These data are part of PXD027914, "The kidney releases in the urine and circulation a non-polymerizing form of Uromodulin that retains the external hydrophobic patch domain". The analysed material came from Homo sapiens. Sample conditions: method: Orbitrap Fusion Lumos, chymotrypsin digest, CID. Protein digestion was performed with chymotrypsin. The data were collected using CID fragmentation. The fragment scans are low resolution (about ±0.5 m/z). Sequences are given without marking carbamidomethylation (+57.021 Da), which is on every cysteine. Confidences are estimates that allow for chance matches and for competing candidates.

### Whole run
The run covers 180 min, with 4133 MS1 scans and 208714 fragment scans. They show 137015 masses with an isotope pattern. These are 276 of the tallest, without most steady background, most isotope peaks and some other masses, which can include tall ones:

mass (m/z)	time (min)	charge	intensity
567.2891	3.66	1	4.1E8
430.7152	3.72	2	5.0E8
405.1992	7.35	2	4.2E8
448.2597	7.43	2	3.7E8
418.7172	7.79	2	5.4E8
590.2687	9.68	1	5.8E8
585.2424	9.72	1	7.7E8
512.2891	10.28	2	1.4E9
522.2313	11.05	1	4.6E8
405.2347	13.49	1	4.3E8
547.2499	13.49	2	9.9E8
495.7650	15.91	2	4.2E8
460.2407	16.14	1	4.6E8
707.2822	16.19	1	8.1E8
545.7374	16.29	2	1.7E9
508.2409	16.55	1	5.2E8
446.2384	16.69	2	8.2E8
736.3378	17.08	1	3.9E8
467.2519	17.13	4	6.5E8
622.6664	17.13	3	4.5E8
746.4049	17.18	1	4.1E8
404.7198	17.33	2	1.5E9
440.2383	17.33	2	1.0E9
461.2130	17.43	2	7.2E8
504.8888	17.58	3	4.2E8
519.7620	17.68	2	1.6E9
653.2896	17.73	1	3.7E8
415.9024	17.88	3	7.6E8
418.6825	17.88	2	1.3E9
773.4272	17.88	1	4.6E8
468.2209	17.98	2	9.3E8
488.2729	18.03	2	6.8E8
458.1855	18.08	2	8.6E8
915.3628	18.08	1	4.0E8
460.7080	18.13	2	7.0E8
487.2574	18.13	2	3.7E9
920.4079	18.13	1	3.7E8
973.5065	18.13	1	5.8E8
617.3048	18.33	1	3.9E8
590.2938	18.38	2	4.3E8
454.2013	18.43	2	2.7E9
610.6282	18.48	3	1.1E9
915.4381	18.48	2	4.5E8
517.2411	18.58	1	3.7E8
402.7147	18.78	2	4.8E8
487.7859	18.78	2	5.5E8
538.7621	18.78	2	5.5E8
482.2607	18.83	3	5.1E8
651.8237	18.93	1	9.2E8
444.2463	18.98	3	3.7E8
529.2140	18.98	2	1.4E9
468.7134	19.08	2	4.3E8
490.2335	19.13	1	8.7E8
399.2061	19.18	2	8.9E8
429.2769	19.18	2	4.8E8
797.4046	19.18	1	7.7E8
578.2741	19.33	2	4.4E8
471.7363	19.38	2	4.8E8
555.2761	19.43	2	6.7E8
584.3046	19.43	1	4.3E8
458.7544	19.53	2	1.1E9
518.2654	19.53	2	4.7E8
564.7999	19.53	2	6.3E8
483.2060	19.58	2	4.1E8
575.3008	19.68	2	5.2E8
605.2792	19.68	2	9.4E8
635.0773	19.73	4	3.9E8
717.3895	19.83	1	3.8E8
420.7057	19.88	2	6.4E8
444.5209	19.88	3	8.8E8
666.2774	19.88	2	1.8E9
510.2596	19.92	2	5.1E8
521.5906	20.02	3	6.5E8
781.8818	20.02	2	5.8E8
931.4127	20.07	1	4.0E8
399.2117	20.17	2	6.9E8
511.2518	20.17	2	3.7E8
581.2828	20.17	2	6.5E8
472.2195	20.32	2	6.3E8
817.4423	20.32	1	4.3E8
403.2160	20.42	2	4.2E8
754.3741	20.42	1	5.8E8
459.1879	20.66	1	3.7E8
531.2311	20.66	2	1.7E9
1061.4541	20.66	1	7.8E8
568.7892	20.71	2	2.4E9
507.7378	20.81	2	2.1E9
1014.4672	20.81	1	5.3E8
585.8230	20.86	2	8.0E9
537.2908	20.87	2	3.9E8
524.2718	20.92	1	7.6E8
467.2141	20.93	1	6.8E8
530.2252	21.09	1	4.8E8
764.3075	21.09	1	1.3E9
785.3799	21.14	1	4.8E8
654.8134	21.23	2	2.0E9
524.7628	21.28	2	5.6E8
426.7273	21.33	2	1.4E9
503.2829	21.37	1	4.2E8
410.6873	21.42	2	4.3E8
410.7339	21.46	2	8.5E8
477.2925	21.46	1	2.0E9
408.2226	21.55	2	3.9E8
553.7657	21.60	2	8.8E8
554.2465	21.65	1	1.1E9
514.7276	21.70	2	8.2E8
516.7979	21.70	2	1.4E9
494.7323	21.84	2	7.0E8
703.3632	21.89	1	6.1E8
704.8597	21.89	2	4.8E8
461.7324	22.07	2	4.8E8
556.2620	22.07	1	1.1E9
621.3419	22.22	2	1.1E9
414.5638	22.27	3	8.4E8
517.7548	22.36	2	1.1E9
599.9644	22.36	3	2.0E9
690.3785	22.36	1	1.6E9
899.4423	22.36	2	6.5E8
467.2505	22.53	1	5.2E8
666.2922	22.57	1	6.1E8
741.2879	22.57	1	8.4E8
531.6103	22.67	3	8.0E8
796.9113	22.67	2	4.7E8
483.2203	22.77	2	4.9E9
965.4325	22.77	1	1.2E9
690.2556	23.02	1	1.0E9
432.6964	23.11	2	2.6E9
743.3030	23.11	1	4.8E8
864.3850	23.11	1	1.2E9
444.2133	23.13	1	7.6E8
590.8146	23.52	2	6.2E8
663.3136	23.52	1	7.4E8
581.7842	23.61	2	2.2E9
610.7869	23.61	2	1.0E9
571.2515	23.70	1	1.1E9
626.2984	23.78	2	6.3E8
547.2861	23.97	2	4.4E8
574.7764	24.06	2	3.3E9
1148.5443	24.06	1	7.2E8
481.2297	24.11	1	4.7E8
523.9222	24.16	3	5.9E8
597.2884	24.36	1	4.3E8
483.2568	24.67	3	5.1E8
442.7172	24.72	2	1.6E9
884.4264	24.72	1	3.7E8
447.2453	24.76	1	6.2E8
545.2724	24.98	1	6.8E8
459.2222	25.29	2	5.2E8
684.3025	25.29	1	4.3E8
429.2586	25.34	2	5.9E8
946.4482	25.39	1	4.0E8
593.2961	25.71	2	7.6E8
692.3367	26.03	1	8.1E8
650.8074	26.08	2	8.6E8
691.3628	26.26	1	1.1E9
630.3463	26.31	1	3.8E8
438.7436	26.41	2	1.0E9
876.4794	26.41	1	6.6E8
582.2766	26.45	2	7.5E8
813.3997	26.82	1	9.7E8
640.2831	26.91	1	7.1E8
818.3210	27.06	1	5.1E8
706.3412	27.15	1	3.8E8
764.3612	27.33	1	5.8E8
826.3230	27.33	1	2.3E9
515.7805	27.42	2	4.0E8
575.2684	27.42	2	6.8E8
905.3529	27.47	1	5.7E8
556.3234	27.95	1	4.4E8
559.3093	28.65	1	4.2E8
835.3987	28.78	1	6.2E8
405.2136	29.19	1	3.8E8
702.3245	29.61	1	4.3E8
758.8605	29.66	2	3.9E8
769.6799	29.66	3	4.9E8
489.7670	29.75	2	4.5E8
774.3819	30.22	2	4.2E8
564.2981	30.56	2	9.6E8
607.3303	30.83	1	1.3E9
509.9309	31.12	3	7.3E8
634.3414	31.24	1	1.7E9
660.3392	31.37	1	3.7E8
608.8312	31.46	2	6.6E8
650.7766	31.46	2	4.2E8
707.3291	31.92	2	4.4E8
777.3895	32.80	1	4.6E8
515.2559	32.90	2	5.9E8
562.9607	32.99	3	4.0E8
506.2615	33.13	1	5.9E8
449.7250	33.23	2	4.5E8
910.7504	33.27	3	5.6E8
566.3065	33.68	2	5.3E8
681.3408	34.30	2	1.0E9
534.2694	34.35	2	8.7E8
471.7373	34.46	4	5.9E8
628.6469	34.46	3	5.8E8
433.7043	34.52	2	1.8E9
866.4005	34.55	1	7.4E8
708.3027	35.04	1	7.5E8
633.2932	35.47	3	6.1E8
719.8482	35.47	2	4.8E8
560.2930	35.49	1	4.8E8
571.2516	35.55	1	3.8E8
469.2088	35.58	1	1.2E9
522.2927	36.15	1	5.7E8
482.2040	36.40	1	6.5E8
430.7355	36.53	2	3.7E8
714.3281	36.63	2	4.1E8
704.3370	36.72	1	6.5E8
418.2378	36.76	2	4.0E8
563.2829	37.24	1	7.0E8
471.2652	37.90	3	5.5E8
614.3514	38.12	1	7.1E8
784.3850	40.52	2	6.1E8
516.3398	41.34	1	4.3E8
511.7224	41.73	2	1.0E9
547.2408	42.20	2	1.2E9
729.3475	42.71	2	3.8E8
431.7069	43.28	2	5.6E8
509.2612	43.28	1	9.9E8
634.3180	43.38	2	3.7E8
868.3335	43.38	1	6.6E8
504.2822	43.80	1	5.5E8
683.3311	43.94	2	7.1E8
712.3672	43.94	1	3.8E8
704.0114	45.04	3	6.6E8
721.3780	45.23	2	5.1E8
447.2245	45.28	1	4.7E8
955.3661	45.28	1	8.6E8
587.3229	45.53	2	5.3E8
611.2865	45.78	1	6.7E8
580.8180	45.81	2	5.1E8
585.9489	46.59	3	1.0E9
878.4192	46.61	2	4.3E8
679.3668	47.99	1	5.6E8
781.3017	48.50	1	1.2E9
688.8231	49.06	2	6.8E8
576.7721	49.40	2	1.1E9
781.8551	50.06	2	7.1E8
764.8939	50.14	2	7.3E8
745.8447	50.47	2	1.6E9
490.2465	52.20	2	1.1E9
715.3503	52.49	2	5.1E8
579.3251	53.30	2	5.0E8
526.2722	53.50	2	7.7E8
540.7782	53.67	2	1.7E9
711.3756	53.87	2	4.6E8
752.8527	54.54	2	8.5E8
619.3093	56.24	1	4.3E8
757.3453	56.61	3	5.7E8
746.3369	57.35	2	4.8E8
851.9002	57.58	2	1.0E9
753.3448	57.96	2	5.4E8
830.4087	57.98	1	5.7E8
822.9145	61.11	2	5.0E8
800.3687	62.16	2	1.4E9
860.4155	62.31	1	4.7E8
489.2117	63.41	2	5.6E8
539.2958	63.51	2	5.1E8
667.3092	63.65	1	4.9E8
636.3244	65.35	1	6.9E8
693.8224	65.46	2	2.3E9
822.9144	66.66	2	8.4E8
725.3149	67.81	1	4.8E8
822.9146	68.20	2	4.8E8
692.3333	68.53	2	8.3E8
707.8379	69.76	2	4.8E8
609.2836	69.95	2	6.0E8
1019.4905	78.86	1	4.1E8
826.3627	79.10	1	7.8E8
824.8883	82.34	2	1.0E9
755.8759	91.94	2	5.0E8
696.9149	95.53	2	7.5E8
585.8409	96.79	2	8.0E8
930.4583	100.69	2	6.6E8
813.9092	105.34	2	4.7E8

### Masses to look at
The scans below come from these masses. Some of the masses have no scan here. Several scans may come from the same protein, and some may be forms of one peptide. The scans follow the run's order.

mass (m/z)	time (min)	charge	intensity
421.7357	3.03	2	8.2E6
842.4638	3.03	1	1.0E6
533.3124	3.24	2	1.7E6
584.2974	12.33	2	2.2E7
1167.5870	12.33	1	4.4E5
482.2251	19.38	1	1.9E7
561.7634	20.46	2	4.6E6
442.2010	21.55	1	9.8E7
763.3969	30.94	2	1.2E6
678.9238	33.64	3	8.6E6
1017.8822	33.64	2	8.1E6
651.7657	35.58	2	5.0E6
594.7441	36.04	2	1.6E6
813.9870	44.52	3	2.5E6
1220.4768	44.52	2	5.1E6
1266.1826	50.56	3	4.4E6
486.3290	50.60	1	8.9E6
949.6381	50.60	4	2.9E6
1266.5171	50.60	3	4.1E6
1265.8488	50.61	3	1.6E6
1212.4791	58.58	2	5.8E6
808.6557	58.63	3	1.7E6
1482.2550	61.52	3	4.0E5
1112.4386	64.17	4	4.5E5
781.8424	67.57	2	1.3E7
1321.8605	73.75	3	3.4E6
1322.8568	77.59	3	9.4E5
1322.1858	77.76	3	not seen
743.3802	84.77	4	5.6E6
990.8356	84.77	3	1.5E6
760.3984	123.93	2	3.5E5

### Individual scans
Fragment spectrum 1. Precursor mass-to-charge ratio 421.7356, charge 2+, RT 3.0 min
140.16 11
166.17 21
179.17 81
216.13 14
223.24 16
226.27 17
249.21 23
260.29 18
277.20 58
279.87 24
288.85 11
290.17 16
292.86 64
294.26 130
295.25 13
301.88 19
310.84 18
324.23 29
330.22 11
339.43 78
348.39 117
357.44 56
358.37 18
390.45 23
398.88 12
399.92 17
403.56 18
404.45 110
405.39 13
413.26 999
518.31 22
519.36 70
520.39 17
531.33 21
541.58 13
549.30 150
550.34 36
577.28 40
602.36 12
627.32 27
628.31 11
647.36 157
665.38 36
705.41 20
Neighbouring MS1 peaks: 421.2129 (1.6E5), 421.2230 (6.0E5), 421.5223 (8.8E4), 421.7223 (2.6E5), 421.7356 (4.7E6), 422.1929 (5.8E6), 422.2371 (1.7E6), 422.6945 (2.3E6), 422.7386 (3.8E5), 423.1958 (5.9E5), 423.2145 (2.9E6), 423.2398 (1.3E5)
Fragment ions:
y1 166.17
y3 324.23
y5 549.30
b2 294.26
b4 519.36
y5-H2O 531.33
b2-NH3 277.20
b4 13C 520.39
y5 13C 550.34
First choice: HRPKTGF
Match probability: 99%

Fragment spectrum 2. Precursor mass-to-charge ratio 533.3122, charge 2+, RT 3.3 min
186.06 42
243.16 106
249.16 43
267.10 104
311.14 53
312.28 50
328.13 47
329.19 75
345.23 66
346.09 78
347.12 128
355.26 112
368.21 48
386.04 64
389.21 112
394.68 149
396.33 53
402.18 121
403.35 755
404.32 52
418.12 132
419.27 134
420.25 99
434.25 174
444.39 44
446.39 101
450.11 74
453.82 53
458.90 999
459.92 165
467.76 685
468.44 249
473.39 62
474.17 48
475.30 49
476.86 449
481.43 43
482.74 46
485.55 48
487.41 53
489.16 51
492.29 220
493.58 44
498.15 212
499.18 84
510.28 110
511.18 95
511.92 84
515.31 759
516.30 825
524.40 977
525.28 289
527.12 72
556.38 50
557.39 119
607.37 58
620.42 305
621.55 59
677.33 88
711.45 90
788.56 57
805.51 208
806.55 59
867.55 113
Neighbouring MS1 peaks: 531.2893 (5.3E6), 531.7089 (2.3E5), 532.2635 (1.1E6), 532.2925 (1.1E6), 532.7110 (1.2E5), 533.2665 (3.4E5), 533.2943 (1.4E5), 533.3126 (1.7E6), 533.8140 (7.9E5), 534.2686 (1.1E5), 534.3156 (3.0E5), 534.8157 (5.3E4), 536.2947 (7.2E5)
Fragment ions:
y3 389.21
y4 446.39
y6 711.45
y7 867.55
y7 2+ 434.25
b3 355.26
b4 492.29
b5 620.42
b6 677.33
b7 805.51
b7 2+ 403.35
b8 2+ 467.76
y2-H2O 243.16
y5-H2O 556.38
b4-NH3 475.30
b7-NH3 788.56
precursor-H2O 2+ 524.40
b5 13C 621.55
b7 13C 806.55
First choice: VVRHQGKEL
Match probability: 99%

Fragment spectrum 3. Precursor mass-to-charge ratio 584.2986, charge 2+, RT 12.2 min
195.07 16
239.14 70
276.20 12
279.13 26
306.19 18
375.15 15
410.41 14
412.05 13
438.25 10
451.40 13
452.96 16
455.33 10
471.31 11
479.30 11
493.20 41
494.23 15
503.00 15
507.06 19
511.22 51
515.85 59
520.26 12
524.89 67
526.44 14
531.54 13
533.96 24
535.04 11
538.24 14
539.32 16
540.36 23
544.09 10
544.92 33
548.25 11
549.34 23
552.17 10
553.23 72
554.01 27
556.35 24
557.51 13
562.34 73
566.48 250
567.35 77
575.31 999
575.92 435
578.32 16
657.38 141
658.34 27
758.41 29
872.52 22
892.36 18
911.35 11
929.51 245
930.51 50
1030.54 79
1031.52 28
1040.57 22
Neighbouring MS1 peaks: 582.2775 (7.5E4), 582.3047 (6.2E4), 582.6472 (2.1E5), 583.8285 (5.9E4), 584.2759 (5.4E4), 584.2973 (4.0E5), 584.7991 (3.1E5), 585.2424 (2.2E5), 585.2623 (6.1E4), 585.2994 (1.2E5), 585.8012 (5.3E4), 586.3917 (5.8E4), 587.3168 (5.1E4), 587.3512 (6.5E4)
Fragment ions:
y6 657.38
y7 758.41
y8 872.52
y9 929.51
b2 239.14
b5 511.22
b3-NH3 279.13
b5-H2O 493.20
precursor-H2O 2+ 575.31
y6 13C 658.34
y9 13C 930.51
First choice: HTGNTPGQVRT
Match probability: 99%

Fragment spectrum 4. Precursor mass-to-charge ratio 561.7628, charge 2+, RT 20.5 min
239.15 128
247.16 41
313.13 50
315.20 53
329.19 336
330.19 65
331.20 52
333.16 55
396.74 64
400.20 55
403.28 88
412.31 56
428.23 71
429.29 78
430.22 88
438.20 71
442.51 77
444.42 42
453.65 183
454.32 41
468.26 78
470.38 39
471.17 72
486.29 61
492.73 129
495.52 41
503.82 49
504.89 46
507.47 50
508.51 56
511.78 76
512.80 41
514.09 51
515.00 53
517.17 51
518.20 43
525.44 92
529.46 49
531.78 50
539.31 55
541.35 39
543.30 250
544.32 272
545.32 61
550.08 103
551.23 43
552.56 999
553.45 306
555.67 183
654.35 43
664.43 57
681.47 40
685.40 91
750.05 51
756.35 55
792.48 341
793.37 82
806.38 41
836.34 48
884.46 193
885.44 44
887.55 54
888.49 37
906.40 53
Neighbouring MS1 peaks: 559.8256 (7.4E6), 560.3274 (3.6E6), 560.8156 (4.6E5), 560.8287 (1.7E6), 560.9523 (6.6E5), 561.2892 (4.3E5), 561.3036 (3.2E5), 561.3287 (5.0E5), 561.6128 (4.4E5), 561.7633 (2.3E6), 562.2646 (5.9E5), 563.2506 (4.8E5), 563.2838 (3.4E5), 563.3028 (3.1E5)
Fragment ions:
y2 239.15
y4 438.20
y7 792.48
y8 906.40
y8 2+ 453.65
b3 331.20
b4 428.23
b6 685.40
b7 756.35
b8 884.46
b3-H2O 313.13
a4 400.20
precursor-H2O 2+ 552.56
y7 13C 793.37
b8 13C 885.44
First choice: DTNPTRAQGY
Match probability: 99%

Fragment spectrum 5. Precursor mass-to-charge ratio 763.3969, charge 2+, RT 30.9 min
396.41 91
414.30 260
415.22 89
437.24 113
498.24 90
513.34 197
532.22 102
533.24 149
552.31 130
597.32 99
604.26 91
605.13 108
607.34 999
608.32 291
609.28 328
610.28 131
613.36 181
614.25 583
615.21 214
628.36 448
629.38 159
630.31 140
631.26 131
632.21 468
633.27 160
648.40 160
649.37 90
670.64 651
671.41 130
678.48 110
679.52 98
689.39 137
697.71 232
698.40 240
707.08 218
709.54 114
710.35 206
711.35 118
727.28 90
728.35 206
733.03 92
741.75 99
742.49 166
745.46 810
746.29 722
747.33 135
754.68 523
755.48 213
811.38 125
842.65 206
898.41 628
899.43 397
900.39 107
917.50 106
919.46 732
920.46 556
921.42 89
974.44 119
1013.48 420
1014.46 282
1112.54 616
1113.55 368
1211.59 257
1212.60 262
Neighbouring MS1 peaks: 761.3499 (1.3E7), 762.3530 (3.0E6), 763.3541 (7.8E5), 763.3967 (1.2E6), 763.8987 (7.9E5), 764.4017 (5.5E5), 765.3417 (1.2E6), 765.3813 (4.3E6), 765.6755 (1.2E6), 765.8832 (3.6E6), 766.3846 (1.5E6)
Fragment ions:
y5 552.31
y6 609.28
y7 710.35
y8 811.38
y9 898.41
y10 1013.48
y11 1112.54
y12 1211.59
y13 2+ 670.64
b4 414.30
b5 513.34
b6 628.36
b9 917.50
b10 974.44
y4-H2O 437.24
b7-NH3 698.40
precursor-H2O 2+ 754.68
b4 13C 415.22
b6 13C 629.38
y7 13C 711.35
y9 13C 899.43
y10 13C 1014.46
y11 13C 1113.55
First choice: SVKVVN[Deamidated]STTGPGEHL
Match probability: 99%

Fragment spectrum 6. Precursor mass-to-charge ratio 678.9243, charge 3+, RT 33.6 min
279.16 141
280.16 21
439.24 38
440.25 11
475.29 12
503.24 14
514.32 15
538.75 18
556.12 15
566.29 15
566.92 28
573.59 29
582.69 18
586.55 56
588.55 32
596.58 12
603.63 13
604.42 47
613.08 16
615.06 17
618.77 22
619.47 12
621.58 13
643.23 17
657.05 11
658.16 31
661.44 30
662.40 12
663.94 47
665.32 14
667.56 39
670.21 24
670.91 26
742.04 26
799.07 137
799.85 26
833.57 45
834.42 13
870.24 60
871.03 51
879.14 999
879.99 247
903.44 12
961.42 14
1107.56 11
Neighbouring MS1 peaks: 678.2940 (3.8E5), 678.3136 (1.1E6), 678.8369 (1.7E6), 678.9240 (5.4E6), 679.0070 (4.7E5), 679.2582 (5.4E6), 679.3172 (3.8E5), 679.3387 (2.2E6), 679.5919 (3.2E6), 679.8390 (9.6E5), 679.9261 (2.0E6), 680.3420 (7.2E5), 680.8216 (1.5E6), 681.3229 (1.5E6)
Fragment ions:
y3 439.24
b10 2+ 604.42
b12 2+ 742.04
b13 2+ 799.07
y2 or b2 279.16
y14 2+ or b14 2+ 879.14
y3 13C 440.25
First choice: DYDRDDVGDRCDNCPY
Match probability: 90%

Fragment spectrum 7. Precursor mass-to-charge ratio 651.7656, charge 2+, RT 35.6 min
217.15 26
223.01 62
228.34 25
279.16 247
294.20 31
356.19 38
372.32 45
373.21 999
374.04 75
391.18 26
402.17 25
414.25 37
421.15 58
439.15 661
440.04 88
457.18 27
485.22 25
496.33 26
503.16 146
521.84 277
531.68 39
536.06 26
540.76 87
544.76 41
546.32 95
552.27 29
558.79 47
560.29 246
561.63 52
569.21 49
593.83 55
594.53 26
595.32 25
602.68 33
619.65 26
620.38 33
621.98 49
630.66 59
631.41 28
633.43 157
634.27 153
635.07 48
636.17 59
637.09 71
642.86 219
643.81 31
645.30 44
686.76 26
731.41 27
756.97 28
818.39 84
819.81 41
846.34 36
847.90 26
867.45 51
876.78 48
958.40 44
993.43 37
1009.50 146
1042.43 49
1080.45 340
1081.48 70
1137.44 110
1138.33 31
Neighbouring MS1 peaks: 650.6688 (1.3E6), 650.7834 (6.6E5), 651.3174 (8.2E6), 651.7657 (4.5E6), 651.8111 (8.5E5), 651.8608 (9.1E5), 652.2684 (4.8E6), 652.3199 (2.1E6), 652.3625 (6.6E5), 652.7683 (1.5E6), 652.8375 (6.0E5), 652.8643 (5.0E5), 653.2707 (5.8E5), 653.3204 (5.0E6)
Fragment ions:
y2 223.01
y3 294.20
y4 457.18
y8 958.40
b6 731.41
b7 846.34
b8 1009.50
b9 1080.45
b9 2+ 540.76
b10 1137.44
y4-H2O 439.15
b10-H2O 2+ 560.29
a7 818.39
precursor-H2O 2+ 642.86
y4-H2O 13C 440.04
b9 13C 1081.48
b10 13C 1138.33
First choice: NTERDDDYAGF
Match probability: 99%

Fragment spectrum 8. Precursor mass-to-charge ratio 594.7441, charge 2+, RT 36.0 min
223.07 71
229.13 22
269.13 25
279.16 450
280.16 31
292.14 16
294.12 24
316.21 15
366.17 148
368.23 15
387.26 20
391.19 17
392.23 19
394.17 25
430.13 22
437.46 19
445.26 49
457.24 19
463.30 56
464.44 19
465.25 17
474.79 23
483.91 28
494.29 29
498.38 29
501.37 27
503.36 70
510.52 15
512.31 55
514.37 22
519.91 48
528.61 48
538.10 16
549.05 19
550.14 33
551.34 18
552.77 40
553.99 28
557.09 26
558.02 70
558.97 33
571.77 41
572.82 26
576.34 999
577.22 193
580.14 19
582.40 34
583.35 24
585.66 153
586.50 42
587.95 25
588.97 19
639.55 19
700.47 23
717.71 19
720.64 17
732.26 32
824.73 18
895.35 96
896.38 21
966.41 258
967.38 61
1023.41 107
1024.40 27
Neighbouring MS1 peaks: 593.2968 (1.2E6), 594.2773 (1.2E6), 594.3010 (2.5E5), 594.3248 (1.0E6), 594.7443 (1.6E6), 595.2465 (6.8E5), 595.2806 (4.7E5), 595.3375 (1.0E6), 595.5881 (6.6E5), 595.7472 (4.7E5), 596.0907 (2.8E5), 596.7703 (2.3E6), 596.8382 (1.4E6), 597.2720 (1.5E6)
Compared with scan 7, the neutral mass is about 114.04 Da lighter. The peaks in common include scan 7's y2, y3 and y4. Shifted by that mass: that scan's b7 to 732.26 (b6 here), b8 to 895.35 (b7 here), b9 to 966.41 (b8 here), b10 to 1023.41 (b9 here).
Fragment ions:
y2 223.07
y3 294.12
y4 457.24
b3 387.26
b6 732.26
b7 895.35
b8 966.41
b9 1023.41
precursor-H2O 2+ 585.66
b7 13C 896.38
b8 13C 967.38
b9 13C 1024.40
First choice: TERDDDYAGF
Match probability: 99%

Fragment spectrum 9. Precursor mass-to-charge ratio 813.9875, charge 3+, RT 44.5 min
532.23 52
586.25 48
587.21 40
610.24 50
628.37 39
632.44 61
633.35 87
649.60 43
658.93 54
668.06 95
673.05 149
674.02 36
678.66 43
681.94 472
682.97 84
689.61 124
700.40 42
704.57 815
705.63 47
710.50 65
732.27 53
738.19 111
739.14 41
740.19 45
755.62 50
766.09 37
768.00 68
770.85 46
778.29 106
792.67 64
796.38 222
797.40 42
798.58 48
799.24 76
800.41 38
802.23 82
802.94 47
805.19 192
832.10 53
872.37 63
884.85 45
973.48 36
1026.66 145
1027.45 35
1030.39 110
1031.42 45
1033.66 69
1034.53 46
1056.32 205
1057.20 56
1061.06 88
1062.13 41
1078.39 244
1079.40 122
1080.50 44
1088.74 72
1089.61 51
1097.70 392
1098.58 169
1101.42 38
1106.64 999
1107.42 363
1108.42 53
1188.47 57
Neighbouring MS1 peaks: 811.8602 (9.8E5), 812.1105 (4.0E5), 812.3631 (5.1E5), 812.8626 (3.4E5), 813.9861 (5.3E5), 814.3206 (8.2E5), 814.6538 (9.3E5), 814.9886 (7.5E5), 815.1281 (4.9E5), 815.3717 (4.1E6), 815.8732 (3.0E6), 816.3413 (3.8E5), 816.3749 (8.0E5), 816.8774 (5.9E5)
Fragment ions:
y6 778.29
y9 1078.39
y18 2+ 1056.32
b11 2+ 632.44
b12 2+ 681.94
b14 2+ 768.00
b18 2+ 1026.66
b19 2+ 1106.64
b12-H2O 2+ 673.05
b19-H2O 2+ 1097.70
y9 13C 1079.40
First choice: NVDQRDTDM[Oxidation]DGVGDQCDNCPL
Match probability: 90%

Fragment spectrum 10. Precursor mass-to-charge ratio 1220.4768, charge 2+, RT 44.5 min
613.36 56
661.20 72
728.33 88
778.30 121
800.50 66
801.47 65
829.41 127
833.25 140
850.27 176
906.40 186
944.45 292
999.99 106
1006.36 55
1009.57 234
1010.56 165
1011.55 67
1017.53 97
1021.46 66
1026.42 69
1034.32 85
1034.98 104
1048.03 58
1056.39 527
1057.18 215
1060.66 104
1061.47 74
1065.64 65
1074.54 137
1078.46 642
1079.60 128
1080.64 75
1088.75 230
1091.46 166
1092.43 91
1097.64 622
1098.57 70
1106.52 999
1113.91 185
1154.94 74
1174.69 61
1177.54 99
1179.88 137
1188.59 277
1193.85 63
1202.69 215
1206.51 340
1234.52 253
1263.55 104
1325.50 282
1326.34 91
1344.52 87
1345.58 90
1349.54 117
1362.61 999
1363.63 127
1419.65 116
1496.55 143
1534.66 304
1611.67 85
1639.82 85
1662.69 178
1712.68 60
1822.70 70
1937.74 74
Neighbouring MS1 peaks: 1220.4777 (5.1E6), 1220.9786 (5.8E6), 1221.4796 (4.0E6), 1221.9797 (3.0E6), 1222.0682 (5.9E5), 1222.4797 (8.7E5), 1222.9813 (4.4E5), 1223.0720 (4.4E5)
The same neutral mass as scan 9, in a different charge state and at about the same time. Shared peaks include that scan's b18 2+, b19 2+, y6, y9 and y18 2+.
Fragment ions:
y6 778.30
y7 906.40
y8 1021.46
y9 1078.46
y10 1177.54
y11 1234.52
y12 1349.54
y13 1496.55
y14 1611.67
y15 1712.68
y18 2+ 1056.39
y19 2+ 1113.91
b5 613.36
b6 728.33
b7 829.41
b8 944.45
b9 1091.46
b10 1206.51
b11 1263.55
b12 1362.61
b13 1419.65
b14 1534.66
b15 1662.69
b16 1822.70
b17 1937.74
b18 2+ 1026.42
b19 2+ 1106.52
b9-NH3 1074.54
b10-H2O 1188.59
b12-H2O 1344.52
b12-NH3 1345.58
b19-H2O 2+ 1097.64
y9 13C 1079.60
b9 13C 1092.43
b12 13C 1363.63
First choice: NVDQRDTDM[Oxidation]DGVGDQCDNCPL
Match probability: 99%

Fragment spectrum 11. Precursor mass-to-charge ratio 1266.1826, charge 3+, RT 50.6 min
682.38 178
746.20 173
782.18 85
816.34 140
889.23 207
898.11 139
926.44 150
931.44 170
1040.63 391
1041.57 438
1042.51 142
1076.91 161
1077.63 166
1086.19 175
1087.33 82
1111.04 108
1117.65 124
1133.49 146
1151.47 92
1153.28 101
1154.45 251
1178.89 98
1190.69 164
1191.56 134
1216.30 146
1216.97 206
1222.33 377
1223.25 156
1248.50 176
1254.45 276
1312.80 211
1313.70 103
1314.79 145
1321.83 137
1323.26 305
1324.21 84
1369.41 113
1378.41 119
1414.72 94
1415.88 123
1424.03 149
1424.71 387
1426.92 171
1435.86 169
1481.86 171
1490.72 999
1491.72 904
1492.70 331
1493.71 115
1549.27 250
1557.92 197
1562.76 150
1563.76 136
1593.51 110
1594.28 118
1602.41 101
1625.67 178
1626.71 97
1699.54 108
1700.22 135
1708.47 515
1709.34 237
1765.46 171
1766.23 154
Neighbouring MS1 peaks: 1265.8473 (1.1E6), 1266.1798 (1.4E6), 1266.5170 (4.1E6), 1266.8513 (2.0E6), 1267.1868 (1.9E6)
Fragment ions:
y6 682.38
y8 926.44
y9 1041.57
y10 1154.45
y14 1625.67
y23 2+ 1323.26
y25 2+ 1424.03
y26 2+ 1481.86
y28 2+ 1602.41
y30 2+ 1708.47
y31 2+ 1765.46
b10 1151.47
b16 2+ 898.11
b19 2+ 1086.19
b23 2+ 1321.83
b24 2+ 1378.41
b25 2+ 1435.86
b27 2+ 1557.92
b7-H2O 816.34
b8-H2O 931.44
y21 2+ or b32 3+ 1222.33
y9 13C 1042.51
y14 13C 1626.71
First choice: EHNPDQLDSDSDRIGDTCDNNQDIDEDGHQNNL via the M+1 peak
Match probability: 75%
Next best: EHNPDQLDSDSDRIGDTCDN[Deamidated]NQDIDEDGHQNNL - 5%
The extra dalton could be deamidation or an isotope peak.

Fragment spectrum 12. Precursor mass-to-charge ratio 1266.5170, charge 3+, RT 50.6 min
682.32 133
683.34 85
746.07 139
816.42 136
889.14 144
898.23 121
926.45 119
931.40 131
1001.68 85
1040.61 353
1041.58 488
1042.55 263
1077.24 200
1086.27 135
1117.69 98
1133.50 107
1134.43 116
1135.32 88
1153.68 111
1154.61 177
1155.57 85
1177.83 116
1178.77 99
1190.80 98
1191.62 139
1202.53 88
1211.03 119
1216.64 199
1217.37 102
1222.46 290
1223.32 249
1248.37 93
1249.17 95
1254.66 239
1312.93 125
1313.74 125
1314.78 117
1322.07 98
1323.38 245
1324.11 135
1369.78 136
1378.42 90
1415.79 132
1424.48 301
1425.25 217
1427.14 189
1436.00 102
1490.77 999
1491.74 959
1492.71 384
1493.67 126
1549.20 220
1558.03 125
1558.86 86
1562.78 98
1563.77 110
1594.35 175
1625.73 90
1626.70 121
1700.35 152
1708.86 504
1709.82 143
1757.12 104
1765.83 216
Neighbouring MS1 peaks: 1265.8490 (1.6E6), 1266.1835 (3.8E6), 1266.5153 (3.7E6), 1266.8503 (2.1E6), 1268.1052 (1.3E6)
Fragment ions:
y6 682.32
y8 926.45
y9 1041.58
y10 1154.61
y14 1626.70
y21 2+ 1222.46
y25 2+ 1424.48
y30 2+ 1708.86
y31 2+ 1765.83
b16 2+ 898.23
b19 2+ 1086.27
b23 2+ 1322.07
b24 2+ 1378.42
b25 2+ 1436.00
b27 2+ 1558.03
b7-H2O 816.42
b8-H2O 931.40
b10-H2O 1133.50
b21-H2O 2+ 1191.62
b24-H2O 2+ 1369.78
b25-H2O 2+ 1427.14
b27-H2O 2+ 1549.20
b10-NH3 or b20-H2O 2+ 1134.43
y9 13C 1042.55
y10 13C 1155.57
First choice: EHNPDQLDSDSDRIGDTCDN[Deamidated]NQDIDEDGHQNNL via the M+1 peak
Match probability: 45%
Next best: EHNPDQLDSDSDRIGDTCDNN[Deamidated]QDIDEDGHQNNL via the M+1 peak - 35%; EHNPDQLDSDSDRIGDTCDNNQ[Deamidated]DIDEDGHQNNL via the M+1 peak - 10%

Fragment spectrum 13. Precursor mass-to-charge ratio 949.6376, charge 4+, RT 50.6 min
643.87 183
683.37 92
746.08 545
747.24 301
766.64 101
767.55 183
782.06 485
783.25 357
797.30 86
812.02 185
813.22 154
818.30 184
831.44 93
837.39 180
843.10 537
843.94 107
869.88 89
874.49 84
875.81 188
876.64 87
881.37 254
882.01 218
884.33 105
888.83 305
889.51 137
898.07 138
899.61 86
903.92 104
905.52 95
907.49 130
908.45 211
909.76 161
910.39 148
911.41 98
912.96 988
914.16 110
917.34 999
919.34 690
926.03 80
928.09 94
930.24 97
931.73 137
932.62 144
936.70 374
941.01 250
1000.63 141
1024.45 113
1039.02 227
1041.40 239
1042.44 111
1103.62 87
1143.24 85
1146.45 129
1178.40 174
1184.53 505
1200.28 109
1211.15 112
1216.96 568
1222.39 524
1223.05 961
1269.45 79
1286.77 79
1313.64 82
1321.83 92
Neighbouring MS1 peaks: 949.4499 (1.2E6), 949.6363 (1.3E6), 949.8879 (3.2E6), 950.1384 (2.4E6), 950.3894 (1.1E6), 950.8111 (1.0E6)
Fragment ions:
y7 797.30
y9 1041.40
y11 1269.45
y32 3+ 1223.05
b14 2+ 812.02
b16 2+ 898.07
b20 2+ 1143.24
b21 2+ 1200.28
b22 3+ 843.10
b23 2+ 1321.83
b24 3+ 919.34
b31 3+ 1184.53
y9-NH3 1024.45
y21 2+ or b32 3+ 1222.39
y9 13C 1042.44
First choice: EHNPDQLDSDSDRIGDTCDNNQDIDEDGHQNNL
Match probability: 99%

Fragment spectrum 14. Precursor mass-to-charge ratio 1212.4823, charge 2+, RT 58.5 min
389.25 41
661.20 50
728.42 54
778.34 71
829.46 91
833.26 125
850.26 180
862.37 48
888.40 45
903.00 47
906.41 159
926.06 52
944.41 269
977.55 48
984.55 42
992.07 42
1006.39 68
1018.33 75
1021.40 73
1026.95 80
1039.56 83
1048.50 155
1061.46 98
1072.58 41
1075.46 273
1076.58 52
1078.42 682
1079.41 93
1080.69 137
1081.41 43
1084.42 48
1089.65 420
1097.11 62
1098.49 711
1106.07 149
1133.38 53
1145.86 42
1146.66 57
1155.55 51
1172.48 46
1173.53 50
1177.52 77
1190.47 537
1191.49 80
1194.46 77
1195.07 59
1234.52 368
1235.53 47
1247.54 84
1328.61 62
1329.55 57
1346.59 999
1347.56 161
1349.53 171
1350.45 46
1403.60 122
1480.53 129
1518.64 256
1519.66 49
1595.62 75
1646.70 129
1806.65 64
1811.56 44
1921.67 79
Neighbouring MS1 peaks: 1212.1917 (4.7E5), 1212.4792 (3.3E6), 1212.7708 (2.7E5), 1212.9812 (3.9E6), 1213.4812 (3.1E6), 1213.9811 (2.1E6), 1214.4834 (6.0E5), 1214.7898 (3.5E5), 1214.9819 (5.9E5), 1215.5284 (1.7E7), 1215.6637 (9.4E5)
Against scan 10, the neutral mass is about 15.99 Da lighter. Shared peaks include scan 10's b8, y6, y7, y8, y9, y10, y11 and y12. Moved by the same mass: scan 10's b9 to 1075.46, b10 to 1190.47, b11 to 1247.54, b12 to 1346.59, b13 to 1403.60.
Fragment ions:
y3 389.25
y6 778.34
y7 906.41
y8 1021.40
y9 1078.42
y10 1177.52
y11 1234.52
y12 1349.53
y13 1480.53
y14 1595.62
y16 1811.56
y17 2+ 984.55
y18 2+ 1048.50
y19 2+ 1106.07
y20 2+ 1155.55
b6 728.42
b7 829.46
b8 944.41
b9 1075.46
b10 1190.47
b11 1247.54
b12 1346.59
b13 1403.60
b14 1518.64
b15 1646.70
b16 1806.65
b17 1921.67
b19 2+ 1098.49
y7-H2O 888.40
y9-NH3 1061.46
y18-H2O 2+ 1039.56
b10-H2O 1172.48
b10-NH3 1173.53
b12-H2O 1328.61
b19-H2O 2+ 1089.65
b9 13C 1076.58
y9 13C 1079.41
b10 13C 1191.49
y11 13C 1235.53
b12 13C 1347.56
y12 13C 1350.45
b14 13C 1519.66
First choice: NVDQRDTDMDGVGDQCDNCPL
Match probability: 99%

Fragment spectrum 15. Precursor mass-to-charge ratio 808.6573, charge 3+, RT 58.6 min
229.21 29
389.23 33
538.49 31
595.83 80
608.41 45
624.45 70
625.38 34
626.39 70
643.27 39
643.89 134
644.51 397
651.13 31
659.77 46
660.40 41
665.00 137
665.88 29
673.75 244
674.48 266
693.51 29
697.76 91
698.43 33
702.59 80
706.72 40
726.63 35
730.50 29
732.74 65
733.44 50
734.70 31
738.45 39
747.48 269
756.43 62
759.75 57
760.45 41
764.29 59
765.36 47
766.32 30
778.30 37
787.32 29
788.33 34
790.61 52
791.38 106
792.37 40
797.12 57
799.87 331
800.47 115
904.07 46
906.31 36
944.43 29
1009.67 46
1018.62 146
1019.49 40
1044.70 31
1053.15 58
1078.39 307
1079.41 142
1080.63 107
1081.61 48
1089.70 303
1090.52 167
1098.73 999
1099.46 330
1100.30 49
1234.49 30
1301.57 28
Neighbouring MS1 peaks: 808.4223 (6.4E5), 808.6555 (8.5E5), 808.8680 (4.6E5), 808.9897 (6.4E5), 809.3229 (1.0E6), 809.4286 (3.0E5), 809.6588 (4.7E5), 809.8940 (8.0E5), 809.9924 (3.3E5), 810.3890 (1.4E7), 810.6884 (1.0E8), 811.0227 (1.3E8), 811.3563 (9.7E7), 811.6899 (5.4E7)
Same neutral mass as scan 14, in a different charge state and at about the same time. The peaks in common include scan 14's b8, b19 2+, y3, y6, y7, y9 and y11.
Fragment ions:
y2 229.21
y3 389.23
y6 778.30
y7 906.31
y9 1078.39
y11 1234.49
b8 944.43
b10 2+ 595.83
b11 2+ 624.45
b12 2+ 673.75
b13 2+ 702.59
b14 2+ 759.75
b16 2+ 904.07
b18 2+ 1018.62
b19 2+ 1098.73
b12-H2O 2+ 665.00
b19-H2O 2+ 1089.70
y9 13C 1079.41
First choice: NVDQRDTDMDGVGDQCDNCPL
Match probability: 99%

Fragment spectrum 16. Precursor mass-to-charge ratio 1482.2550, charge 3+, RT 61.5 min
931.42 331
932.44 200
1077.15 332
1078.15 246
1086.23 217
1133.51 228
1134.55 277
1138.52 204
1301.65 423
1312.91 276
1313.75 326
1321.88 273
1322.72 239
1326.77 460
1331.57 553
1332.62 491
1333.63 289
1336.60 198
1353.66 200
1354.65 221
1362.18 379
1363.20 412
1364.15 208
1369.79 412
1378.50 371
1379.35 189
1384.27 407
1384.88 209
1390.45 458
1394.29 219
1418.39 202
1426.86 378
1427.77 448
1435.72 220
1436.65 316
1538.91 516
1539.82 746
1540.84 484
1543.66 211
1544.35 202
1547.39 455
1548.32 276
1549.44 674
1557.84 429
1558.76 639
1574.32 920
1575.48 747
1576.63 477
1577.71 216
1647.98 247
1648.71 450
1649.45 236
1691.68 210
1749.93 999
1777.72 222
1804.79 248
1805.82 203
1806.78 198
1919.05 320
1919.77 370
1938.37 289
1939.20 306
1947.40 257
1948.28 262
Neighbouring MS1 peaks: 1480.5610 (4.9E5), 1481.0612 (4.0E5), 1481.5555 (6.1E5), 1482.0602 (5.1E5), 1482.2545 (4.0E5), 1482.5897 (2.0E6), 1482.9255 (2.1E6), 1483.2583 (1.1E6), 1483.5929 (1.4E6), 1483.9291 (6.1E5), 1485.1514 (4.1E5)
Fragment ions:
y11 1331.57
y28 2+ 1647.98
b12 1353.66
b19 2+ 1086.23
b23 2+ 1321.88
b24 2+ 1378.50
b25 2+ 1435.72
b27 2+ 1557.84
b8-H2O 931.42
b10-H2O 1133.51
b16-NH3 1777.72
b35 3+ or b12-NH3 1336.60
b8-H2O 13C 932.44
y11 13C 1332.62
First choice: EHNPDQLDSDSDRIGDTCDNNQDIDEDGHQNNLDNCPY
Match probability: 60%

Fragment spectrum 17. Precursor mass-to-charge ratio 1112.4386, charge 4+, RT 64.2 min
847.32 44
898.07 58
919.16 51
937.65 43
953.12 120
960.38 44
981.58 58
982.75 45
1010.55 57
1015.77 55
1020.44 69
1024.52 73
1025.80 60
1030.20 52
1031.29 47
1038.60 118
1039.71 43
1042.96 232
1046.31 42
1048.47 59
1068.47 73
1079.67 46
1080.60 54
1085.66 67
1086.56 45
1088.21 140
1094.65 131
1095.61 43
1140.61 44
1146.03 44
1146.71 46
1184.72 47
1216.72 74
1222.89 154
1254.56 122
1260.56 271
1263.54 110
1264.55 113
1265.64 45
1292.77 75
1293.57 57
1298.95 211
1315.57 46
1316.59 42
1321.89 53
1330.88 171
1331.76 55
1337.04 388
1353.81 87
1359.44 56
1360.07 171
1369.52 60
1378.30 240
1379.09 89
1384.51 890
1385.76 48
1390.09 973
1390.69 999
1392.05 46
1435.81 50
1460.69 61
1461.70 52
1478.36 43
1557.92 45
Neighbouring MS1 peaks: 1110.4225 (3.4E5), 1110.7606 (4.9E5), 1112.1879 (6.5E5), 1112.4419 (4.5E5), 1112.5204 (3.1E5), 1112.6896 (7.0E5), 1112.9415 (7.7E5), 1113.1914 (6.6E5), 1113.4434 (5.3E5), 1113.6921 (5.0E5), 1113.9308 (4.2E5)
Fragment ions:
b22 2+ 1264.55
b32 3+ 1222.89
b33 3+ 1260.56
b34 3+ 1298.95
b36 3+ 1390.09
First choice: EHNPDQLDSDSDRIGDTCDN[Deamidated]NQDIDEDGHQNNLDNCPY via the M+1 peak
Match probability: 25%
Next best: EHN[Deamidated]PDQLDSDSDRIGDTCDNNQDIDEDGHQNNLDN[Deamidated]CPY - 5%; EHNPDQLDSDSDRIGDTCDNN[Deamidated]QDIDEDGHQNNLDN[Deamidated]CPY - 5%; EHNPDQLDSDSDRIGDTCDN[Deamidated]NQDIDEDGHQNNLDN[Deamidated]CPY - 5%

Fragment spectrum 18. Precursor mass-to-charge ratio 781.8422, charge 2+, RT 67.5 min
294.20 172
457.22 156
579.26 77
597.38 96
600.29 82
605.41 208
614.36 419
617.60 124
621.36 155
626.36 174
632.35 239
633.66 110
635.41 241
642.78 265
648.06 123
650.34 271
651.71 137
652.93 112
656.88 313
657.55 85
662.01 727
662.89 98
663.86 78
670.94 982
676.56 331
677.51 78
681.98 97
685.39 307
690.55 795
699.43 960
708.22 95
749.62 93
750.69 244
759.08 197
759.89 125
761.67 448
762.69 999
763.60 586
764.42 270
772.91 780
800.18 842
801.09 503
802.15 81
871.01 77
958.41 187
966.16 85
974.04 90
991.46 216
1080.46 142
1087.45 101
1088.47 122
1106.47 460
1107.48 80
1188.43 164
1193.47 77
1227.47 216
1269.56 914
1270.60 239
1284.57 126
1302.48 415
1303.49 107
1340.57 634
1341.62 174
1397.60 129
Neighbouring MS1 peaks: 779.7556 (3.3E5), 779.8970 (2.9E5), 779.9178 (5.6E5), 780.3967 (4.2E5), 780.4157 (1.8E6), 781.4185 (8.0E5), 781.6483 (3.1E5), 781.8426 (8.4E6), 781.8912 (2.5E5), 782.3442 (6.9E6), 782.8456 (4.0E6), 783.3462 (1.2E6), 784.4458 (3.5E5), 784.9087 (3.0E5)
Relative to scan 7, this peptide measures about 260.15 Da heavier. The peaks in common include scan 7's y3, y4 and y8. Moved by the same mass, divided by the ion's charge: that scan's b6 to 991.46 (b8 here), b7 to 1106.47 (b9 here), b8 to 1269.56 (b10 here), b9 to 1340.57 (b11 here), b9 2+ to 670.94 (b11 2+ here).
Fragment ions:
y3 294.20
y4 457.22
y8 958.41
y9 1087.45
y10 1188.43
y11 1302.48
y11 2+ 651.71
y12 2+ 708.22
b5 605.41
b8 991.46
b9 1106.47
b10 1269.56
b10 2+ 635.41
b11 1340.57
b11 2+ 670.94
b12 1397.60
b9-H2O 1088.47
b12 2+ or y12-H2O 2+ 699.43
precursor-H2O 2+ 772.91
b9 13C 1107.48
b10 13C 1270.60
y11 13C 1303.49
b11 13C 1341.62
First choice: FINTERDDDYAGF
Match probability: 99%

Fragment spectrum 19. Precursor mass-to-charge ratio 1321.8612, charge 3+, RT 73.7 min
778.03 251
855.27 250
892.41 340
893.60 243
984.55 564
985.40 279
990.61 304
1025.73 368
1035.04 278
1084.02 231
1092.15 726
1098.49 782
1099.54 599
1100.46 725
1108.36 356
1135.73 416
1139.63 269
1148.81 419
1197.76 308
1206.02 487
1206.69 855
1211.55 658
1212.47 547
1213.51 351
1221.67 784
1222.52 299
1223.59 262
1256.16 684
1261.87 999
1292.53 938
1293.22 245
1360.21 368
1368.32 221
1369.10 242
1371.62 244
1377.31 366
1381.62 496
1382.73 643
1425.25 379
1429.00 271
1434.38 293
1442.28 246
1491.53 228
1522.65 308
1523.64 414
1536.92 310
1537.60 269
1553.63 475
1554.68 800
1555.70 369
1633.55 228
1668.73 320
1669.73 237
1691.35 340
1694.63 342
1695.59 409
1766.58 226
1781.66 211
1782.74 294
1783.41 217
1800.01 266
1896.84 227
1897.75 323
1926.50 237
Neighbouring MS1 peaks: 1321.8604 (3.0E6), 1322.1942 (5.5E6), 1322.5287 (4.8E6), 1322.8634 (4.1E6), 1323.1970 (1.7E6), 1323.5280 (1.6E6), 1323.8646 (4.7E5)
Fragment ions:
y6 855.27
y8 1098.49
y9 1211.55
y11 1381.62
y13 1553.63
y14 1668.73
y16 1896.84
y20 2+ 1135.73
y22 2+ 1221.67
y25 2+ 1371.62
y26 2+ 1429.00
y28 2+ 1536.92
y33 2+ 1800.01
b8 892.41
b10 1108.36
b14 1522.65
b16 1694.63
b21 2+ 1092.15
b22 2+ 1148.81
b23 2+ 1206.02
b27 2+ 1377.31
b31 2+ 1633.55
b35 3+ 1261.87
b22-H2O 2+ 1139.63
b27-H2O 2+ 1368.32
y7 or y17 2+ 984.55
b8 13C 893.60
y8 13C 1099.54
y9 13C 1212.47
y14 13C 1669.73
b16 13C 1695.59
First choice: NHNPDQADTDNNGEGDACAADIDGDGILNERDNCQY
Match probability: 90%

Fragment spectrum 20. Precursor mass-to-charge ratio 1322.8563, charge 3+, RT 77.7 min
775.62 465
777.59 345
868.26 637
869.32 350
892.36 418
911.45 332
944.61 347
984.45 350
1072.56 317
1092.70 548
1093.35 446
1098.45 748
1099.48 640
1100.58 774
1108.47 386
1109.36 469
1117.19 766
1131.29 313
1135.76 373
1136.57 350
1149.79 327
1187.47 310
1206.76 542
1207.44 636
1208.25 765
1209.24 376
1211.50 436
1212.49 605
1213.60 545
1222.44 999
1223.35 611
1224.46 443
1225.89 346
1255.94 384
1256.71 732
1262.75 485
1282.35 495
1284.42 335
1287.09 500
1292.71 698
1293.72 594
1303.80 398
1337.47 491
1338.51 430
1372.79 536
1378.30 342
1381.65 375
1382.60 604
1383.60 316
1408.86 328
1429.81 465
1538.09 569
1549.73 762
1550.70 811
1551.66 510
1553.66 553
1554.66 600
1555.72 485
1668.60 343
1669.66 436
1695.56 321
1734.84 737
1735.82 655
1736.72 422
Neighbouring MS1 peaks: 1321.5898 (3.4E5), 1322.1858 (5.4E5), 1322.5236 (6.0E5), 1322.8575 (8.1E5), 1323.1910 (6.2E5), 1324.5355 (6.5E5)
Fragment ions:
y7 984.45
y8 1098.45
y9 1211.50
y11 1381.65
y13 1553.66
y14 1668.60
y20 2+ 1135.76
b8 892.36
b10 1108.47
b11 1222.44
b12 1337.47
b16 1695.56
b21 2+ 1092.70
b23 2+ 1206.76
b25 2+ 1292.71
y8 13C 1099.48
b11 13C 1223.35
b12 13C 1338.51
y13 13C 1554.66
y14 13C 1669.66
First choice: NHNPDQADTDNN[Deamidated]GEGDACAADIDGDGILNERDNCQY via the M+2 peak
Match probability: 60%
Next best: NHNPDQADTDN[Deamidated]NGEGDACAADIDGDGILNERDNCQY via the M+2 peak - 10%; N[Deamidated]HNPDQADTDNNGEGDACAADIDGDGILNERDNCQY via the M+2 peak - 5%; NHNPDQADTDNNGEGDACAADIDGDGILN[Deamidated]ERDNCQY via the M+2 peak - 5%

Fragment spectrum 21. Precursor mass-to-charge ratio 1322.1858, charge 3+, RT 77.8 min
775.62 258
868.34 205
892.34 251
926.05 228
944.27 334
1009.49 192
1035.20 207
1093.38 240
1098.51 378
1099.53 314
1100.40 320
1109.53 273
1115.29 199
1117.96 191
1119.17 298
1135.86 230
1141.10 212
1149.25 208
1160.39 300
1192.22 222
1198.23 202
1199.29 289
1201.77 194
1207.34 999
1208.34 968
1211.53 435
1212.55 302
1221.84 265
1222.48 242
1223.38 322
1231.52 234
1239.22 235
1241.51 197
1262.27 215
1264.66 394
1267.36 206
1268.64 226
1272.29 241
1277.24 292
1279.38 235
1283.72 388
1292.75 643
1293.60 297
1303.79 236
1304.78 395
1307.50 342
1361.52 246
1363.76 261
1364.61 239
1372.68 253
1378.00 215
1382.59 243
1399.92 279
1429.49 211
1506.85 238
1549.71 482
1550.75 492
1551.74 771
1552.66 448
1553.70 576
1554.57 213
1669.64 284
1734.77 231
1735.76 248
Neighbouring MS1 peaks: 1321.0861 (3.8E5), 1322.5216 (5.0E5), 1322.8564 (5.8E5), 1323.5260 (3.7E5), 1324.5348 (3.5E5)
Fragment ions:
y8 1098.51
y9 1211.53
y13 1553.70
y19 2+ 1100.40
y20 2+ 1135.86
y22 2+ 1221.84
y26 2+ 1429.49
b8 892.34
b11 1222.48
b20 2+ 1035.20
b22 2+ 1149.25
b25 2+ 1292.75
b27 2+ 1378.00
b25-H2O 2+ 1283.72
y8 13C 1099.53
y9 13C 1212.55
y13 13C 1554.57
First choice: NHNPDQADTDNN[Deamidated]GEGDACAADIDGDGILNERDNCQY
Match probability: 25%
Next best: NHNPDQADTDNNGEGDACAADIDGDGILNERDN[Deamidated]CQY - 20%; NHNPDQADTDNNGEGDACAADIDGDGILN[Deamidated]ERDNCQY - 10%; NHNPDQADTDN[Deamidated]NGEGDACAADIDGDGILNERDNCQY - 5%
These differ only in where the modification sits.

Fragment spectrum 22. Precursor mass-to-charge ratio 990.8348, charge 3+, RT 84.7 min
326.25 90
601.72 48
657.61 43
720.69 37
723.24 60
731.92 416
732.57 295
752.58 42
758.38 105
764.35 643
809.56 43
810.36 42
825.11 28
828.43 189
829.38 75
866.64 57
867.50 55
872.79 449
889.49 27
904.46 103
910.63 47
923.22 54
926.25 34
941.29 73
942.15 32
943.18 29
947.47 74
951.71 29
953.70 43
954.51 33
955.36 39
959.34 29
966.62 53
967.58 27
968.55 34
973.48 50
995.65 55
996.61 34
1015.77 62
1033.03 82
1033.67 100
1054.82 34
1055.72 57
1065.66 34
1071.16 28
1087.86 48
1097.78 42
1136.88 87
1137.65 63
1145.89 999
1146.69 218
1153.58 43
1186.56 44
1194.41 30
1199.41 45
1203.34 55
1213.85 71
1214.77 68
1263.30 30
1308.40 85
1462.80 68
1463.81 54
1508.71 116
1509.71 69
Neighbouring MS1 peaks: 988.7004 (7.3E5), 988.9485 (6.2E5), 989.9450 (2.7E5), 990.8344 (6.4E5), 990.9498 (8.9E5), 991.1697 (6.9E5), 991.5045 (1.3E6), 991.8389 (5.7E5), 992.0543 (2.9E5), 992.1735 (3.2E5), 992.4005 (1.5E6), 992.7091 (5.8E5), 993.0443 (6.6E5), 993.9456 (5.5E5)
Fragment ions:
y8 966.62
y9 1065.66
y12 1462.80
y15 2+ 910.63
y18 2+ 1033.03
y20 2+ 1145.89
y20 3+ 764.35
y21 2+ 1203.34
y23 2+ 1308.40
y23 3+ 872.79
b14 1508.71
b22 2+ 1263.30
y20-H2O 2+ 1136.88
b8-NH3 889.49
y19 3+ or y12 2+ 731.92
b24 3+ or y24-H2O 3+ 904.46
y8 13C 967.58
y12 13C 1463.81
b14 13C 1509.71
First choice: [Gln->pyro-Glu]-QMIPLDPKGTSQNDPNWVVRHQGKEL
Match probability: 90%

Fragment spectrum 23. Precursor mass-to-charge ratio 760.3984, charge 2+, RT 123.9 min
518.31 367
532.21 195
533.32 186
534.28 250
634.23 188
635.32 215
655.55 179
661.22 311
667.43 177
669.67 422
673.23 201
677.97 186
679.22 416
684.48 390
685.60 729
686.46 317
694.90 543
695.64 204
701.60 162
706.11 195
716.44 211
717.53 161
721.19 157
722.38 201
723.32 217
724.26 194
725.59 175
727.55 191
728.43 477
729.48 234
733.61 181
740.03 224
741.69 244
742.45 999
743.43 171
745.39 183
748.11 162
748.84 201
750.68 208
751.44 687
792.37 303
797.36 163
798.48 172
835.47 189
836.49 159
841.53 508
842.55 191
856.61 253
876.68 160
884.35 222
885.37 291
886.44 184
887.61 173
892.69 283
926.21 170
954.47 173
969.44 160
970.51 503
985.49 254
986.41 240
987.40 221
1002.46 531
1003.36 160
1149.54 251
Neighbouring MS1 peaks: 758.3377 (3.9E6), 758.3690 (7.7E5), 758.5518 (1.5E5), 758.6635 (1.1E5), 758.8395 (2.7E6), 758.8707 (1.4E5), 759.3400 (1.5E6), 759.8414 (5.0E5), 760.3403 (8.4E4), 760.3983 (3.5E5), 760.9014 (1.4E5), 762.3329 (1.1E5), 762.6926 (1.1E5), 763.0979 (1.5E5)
Fragment ions:
y6 679.22
y7 792.37
y9 1002.46
y10 1149.54
b4 518.31
b6 728.43
b7 841.53
b8 970.51
b12 2+ 694.90
y5-H2O 532.21
precursor-H2O 2+ 751.44
b6 13C 729.48
b7 13C 842.55
y9 13C 1003.36
First choice: KIEFPILEDSSEL
Match probability: 99%

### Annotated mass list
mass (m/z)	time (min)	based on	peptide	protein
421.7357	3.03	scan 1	HRPKTGF	THBS1
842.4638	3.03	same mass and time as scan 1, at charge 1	HRPKTGF	THBS1
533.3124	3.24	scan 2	VVRHQGKEL	THBS1
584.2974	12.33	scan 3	HTGNTPGQVRT	THBS1 (or a close relative)
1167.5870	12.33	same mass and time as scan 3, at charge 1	HTGNTPGQVRT	THBS1 (or a close relative)
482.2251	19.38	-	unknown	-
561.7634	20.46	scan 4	DTNPTRAQGY	THBS1
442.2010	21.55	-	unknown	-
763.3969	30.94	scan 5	SVKVVN[Deamidated]STTGPGEHL	THBS1
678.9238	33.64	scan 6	DYDRDDVGDRCDNCPY	THBS1
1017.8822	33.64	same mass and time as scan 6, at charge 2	DYDRDDVGDRCDNCPY	THBS1
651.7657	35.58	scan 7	NTERDDDYAGF	THBS1
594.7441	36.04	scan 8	TERDDDYAGF	THBS1
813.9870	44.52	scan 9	NVDQRDTDM[Oxidation]DGVGDQCDNCPL	THBS1
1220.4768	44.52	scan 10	NVDQRDTDM[Oxidation]DGVGDQCDNCPL	THBS1
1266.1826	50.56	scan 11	EHNPDQLDSDSDRIGDTCDNNQDIDEDGHQNNL via the M+1 peak (uncertain)	THBS1
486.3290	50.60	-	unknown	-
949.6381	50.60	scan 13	EHNPDQLDSDSDRIGDTCDNNQDIDEDGHQNNL	THBS1
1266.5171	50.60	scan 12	EHNPDQLDSDSDRIGDTCDN[Deamidated]NQDIDEDGHQNNL via the M+1 peak (uncertain)	THBS1
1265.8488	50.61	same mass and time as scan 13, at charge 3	EHNPDQLDSDSDRIGDTCDNNQDIDEDGHQNNL	THBS1
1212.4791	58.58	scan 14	NVDQRDTDMDGVGDQCDNCPL	THBS1
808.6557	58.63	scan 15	NVDQRDTDMDGVGDQCDNCPL	THBS1
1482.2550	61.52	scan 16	EHNPDQLDSDSDRIGDTCDNNQDIDEDGHQNNLDNCPY (uncertain)	THBS1, if the peptide is right
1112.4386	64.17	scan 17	EHNPDQLDSDSDRIGDTCDN[Deamidated]NQDIDEDGHQNNLDNCPY via the M+1 peak (only a guess)	THBS1, if the peptide is right
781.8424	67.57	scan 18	FINTERDDDYAGF	THBS1
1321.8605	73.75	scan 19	NHNPDQADTDNNGEGDACAADIDGDGILNERDNCQY	THBS1
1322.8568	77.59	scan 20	NHNPDQADTDNN[Deamidated]GEGDACAADIDGDGILNERDNCQY via the M+2 peak (uncertain)	THBS1
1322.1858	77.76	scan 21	NHNPDQADTDNN[Deamidated]GEGDACAADIDGDGILNERDNCQY (only a guess)	THBS1, if the peptide is right
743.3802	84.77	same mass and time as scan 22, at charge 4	[Gln->pyro-Glu]-QMIPLDPKGTSQNDPNWVVRHQGKEL	THBS1
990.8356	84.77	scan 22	[Gln->pyro-Glu]-QMIPLDPKGTSQNDPNWVVRHQGKEL	THBS1
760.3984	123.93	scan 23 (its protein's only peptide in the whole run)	KIEFPILEDSSEL	CD109 (rests on one peptide)

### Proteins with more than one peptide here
- Scans 1, 2, 3, 4, 5, 6, 7, 8, 9, 10, 11, 12, 13, 14, 15, 18, 19, 20 and 22: 13 peptides of Thrombospondin-1 (THBS1, P07996). These scans cover residues 764-815, 818-871, 961-986, 1013-1025, 1049-1058, 1062-1076, 1082-1092 and 1114-1120 of its 1170 residues. 1 of the peptides could also come from a close relative. Scans 16, 17 and 21 may belong here too.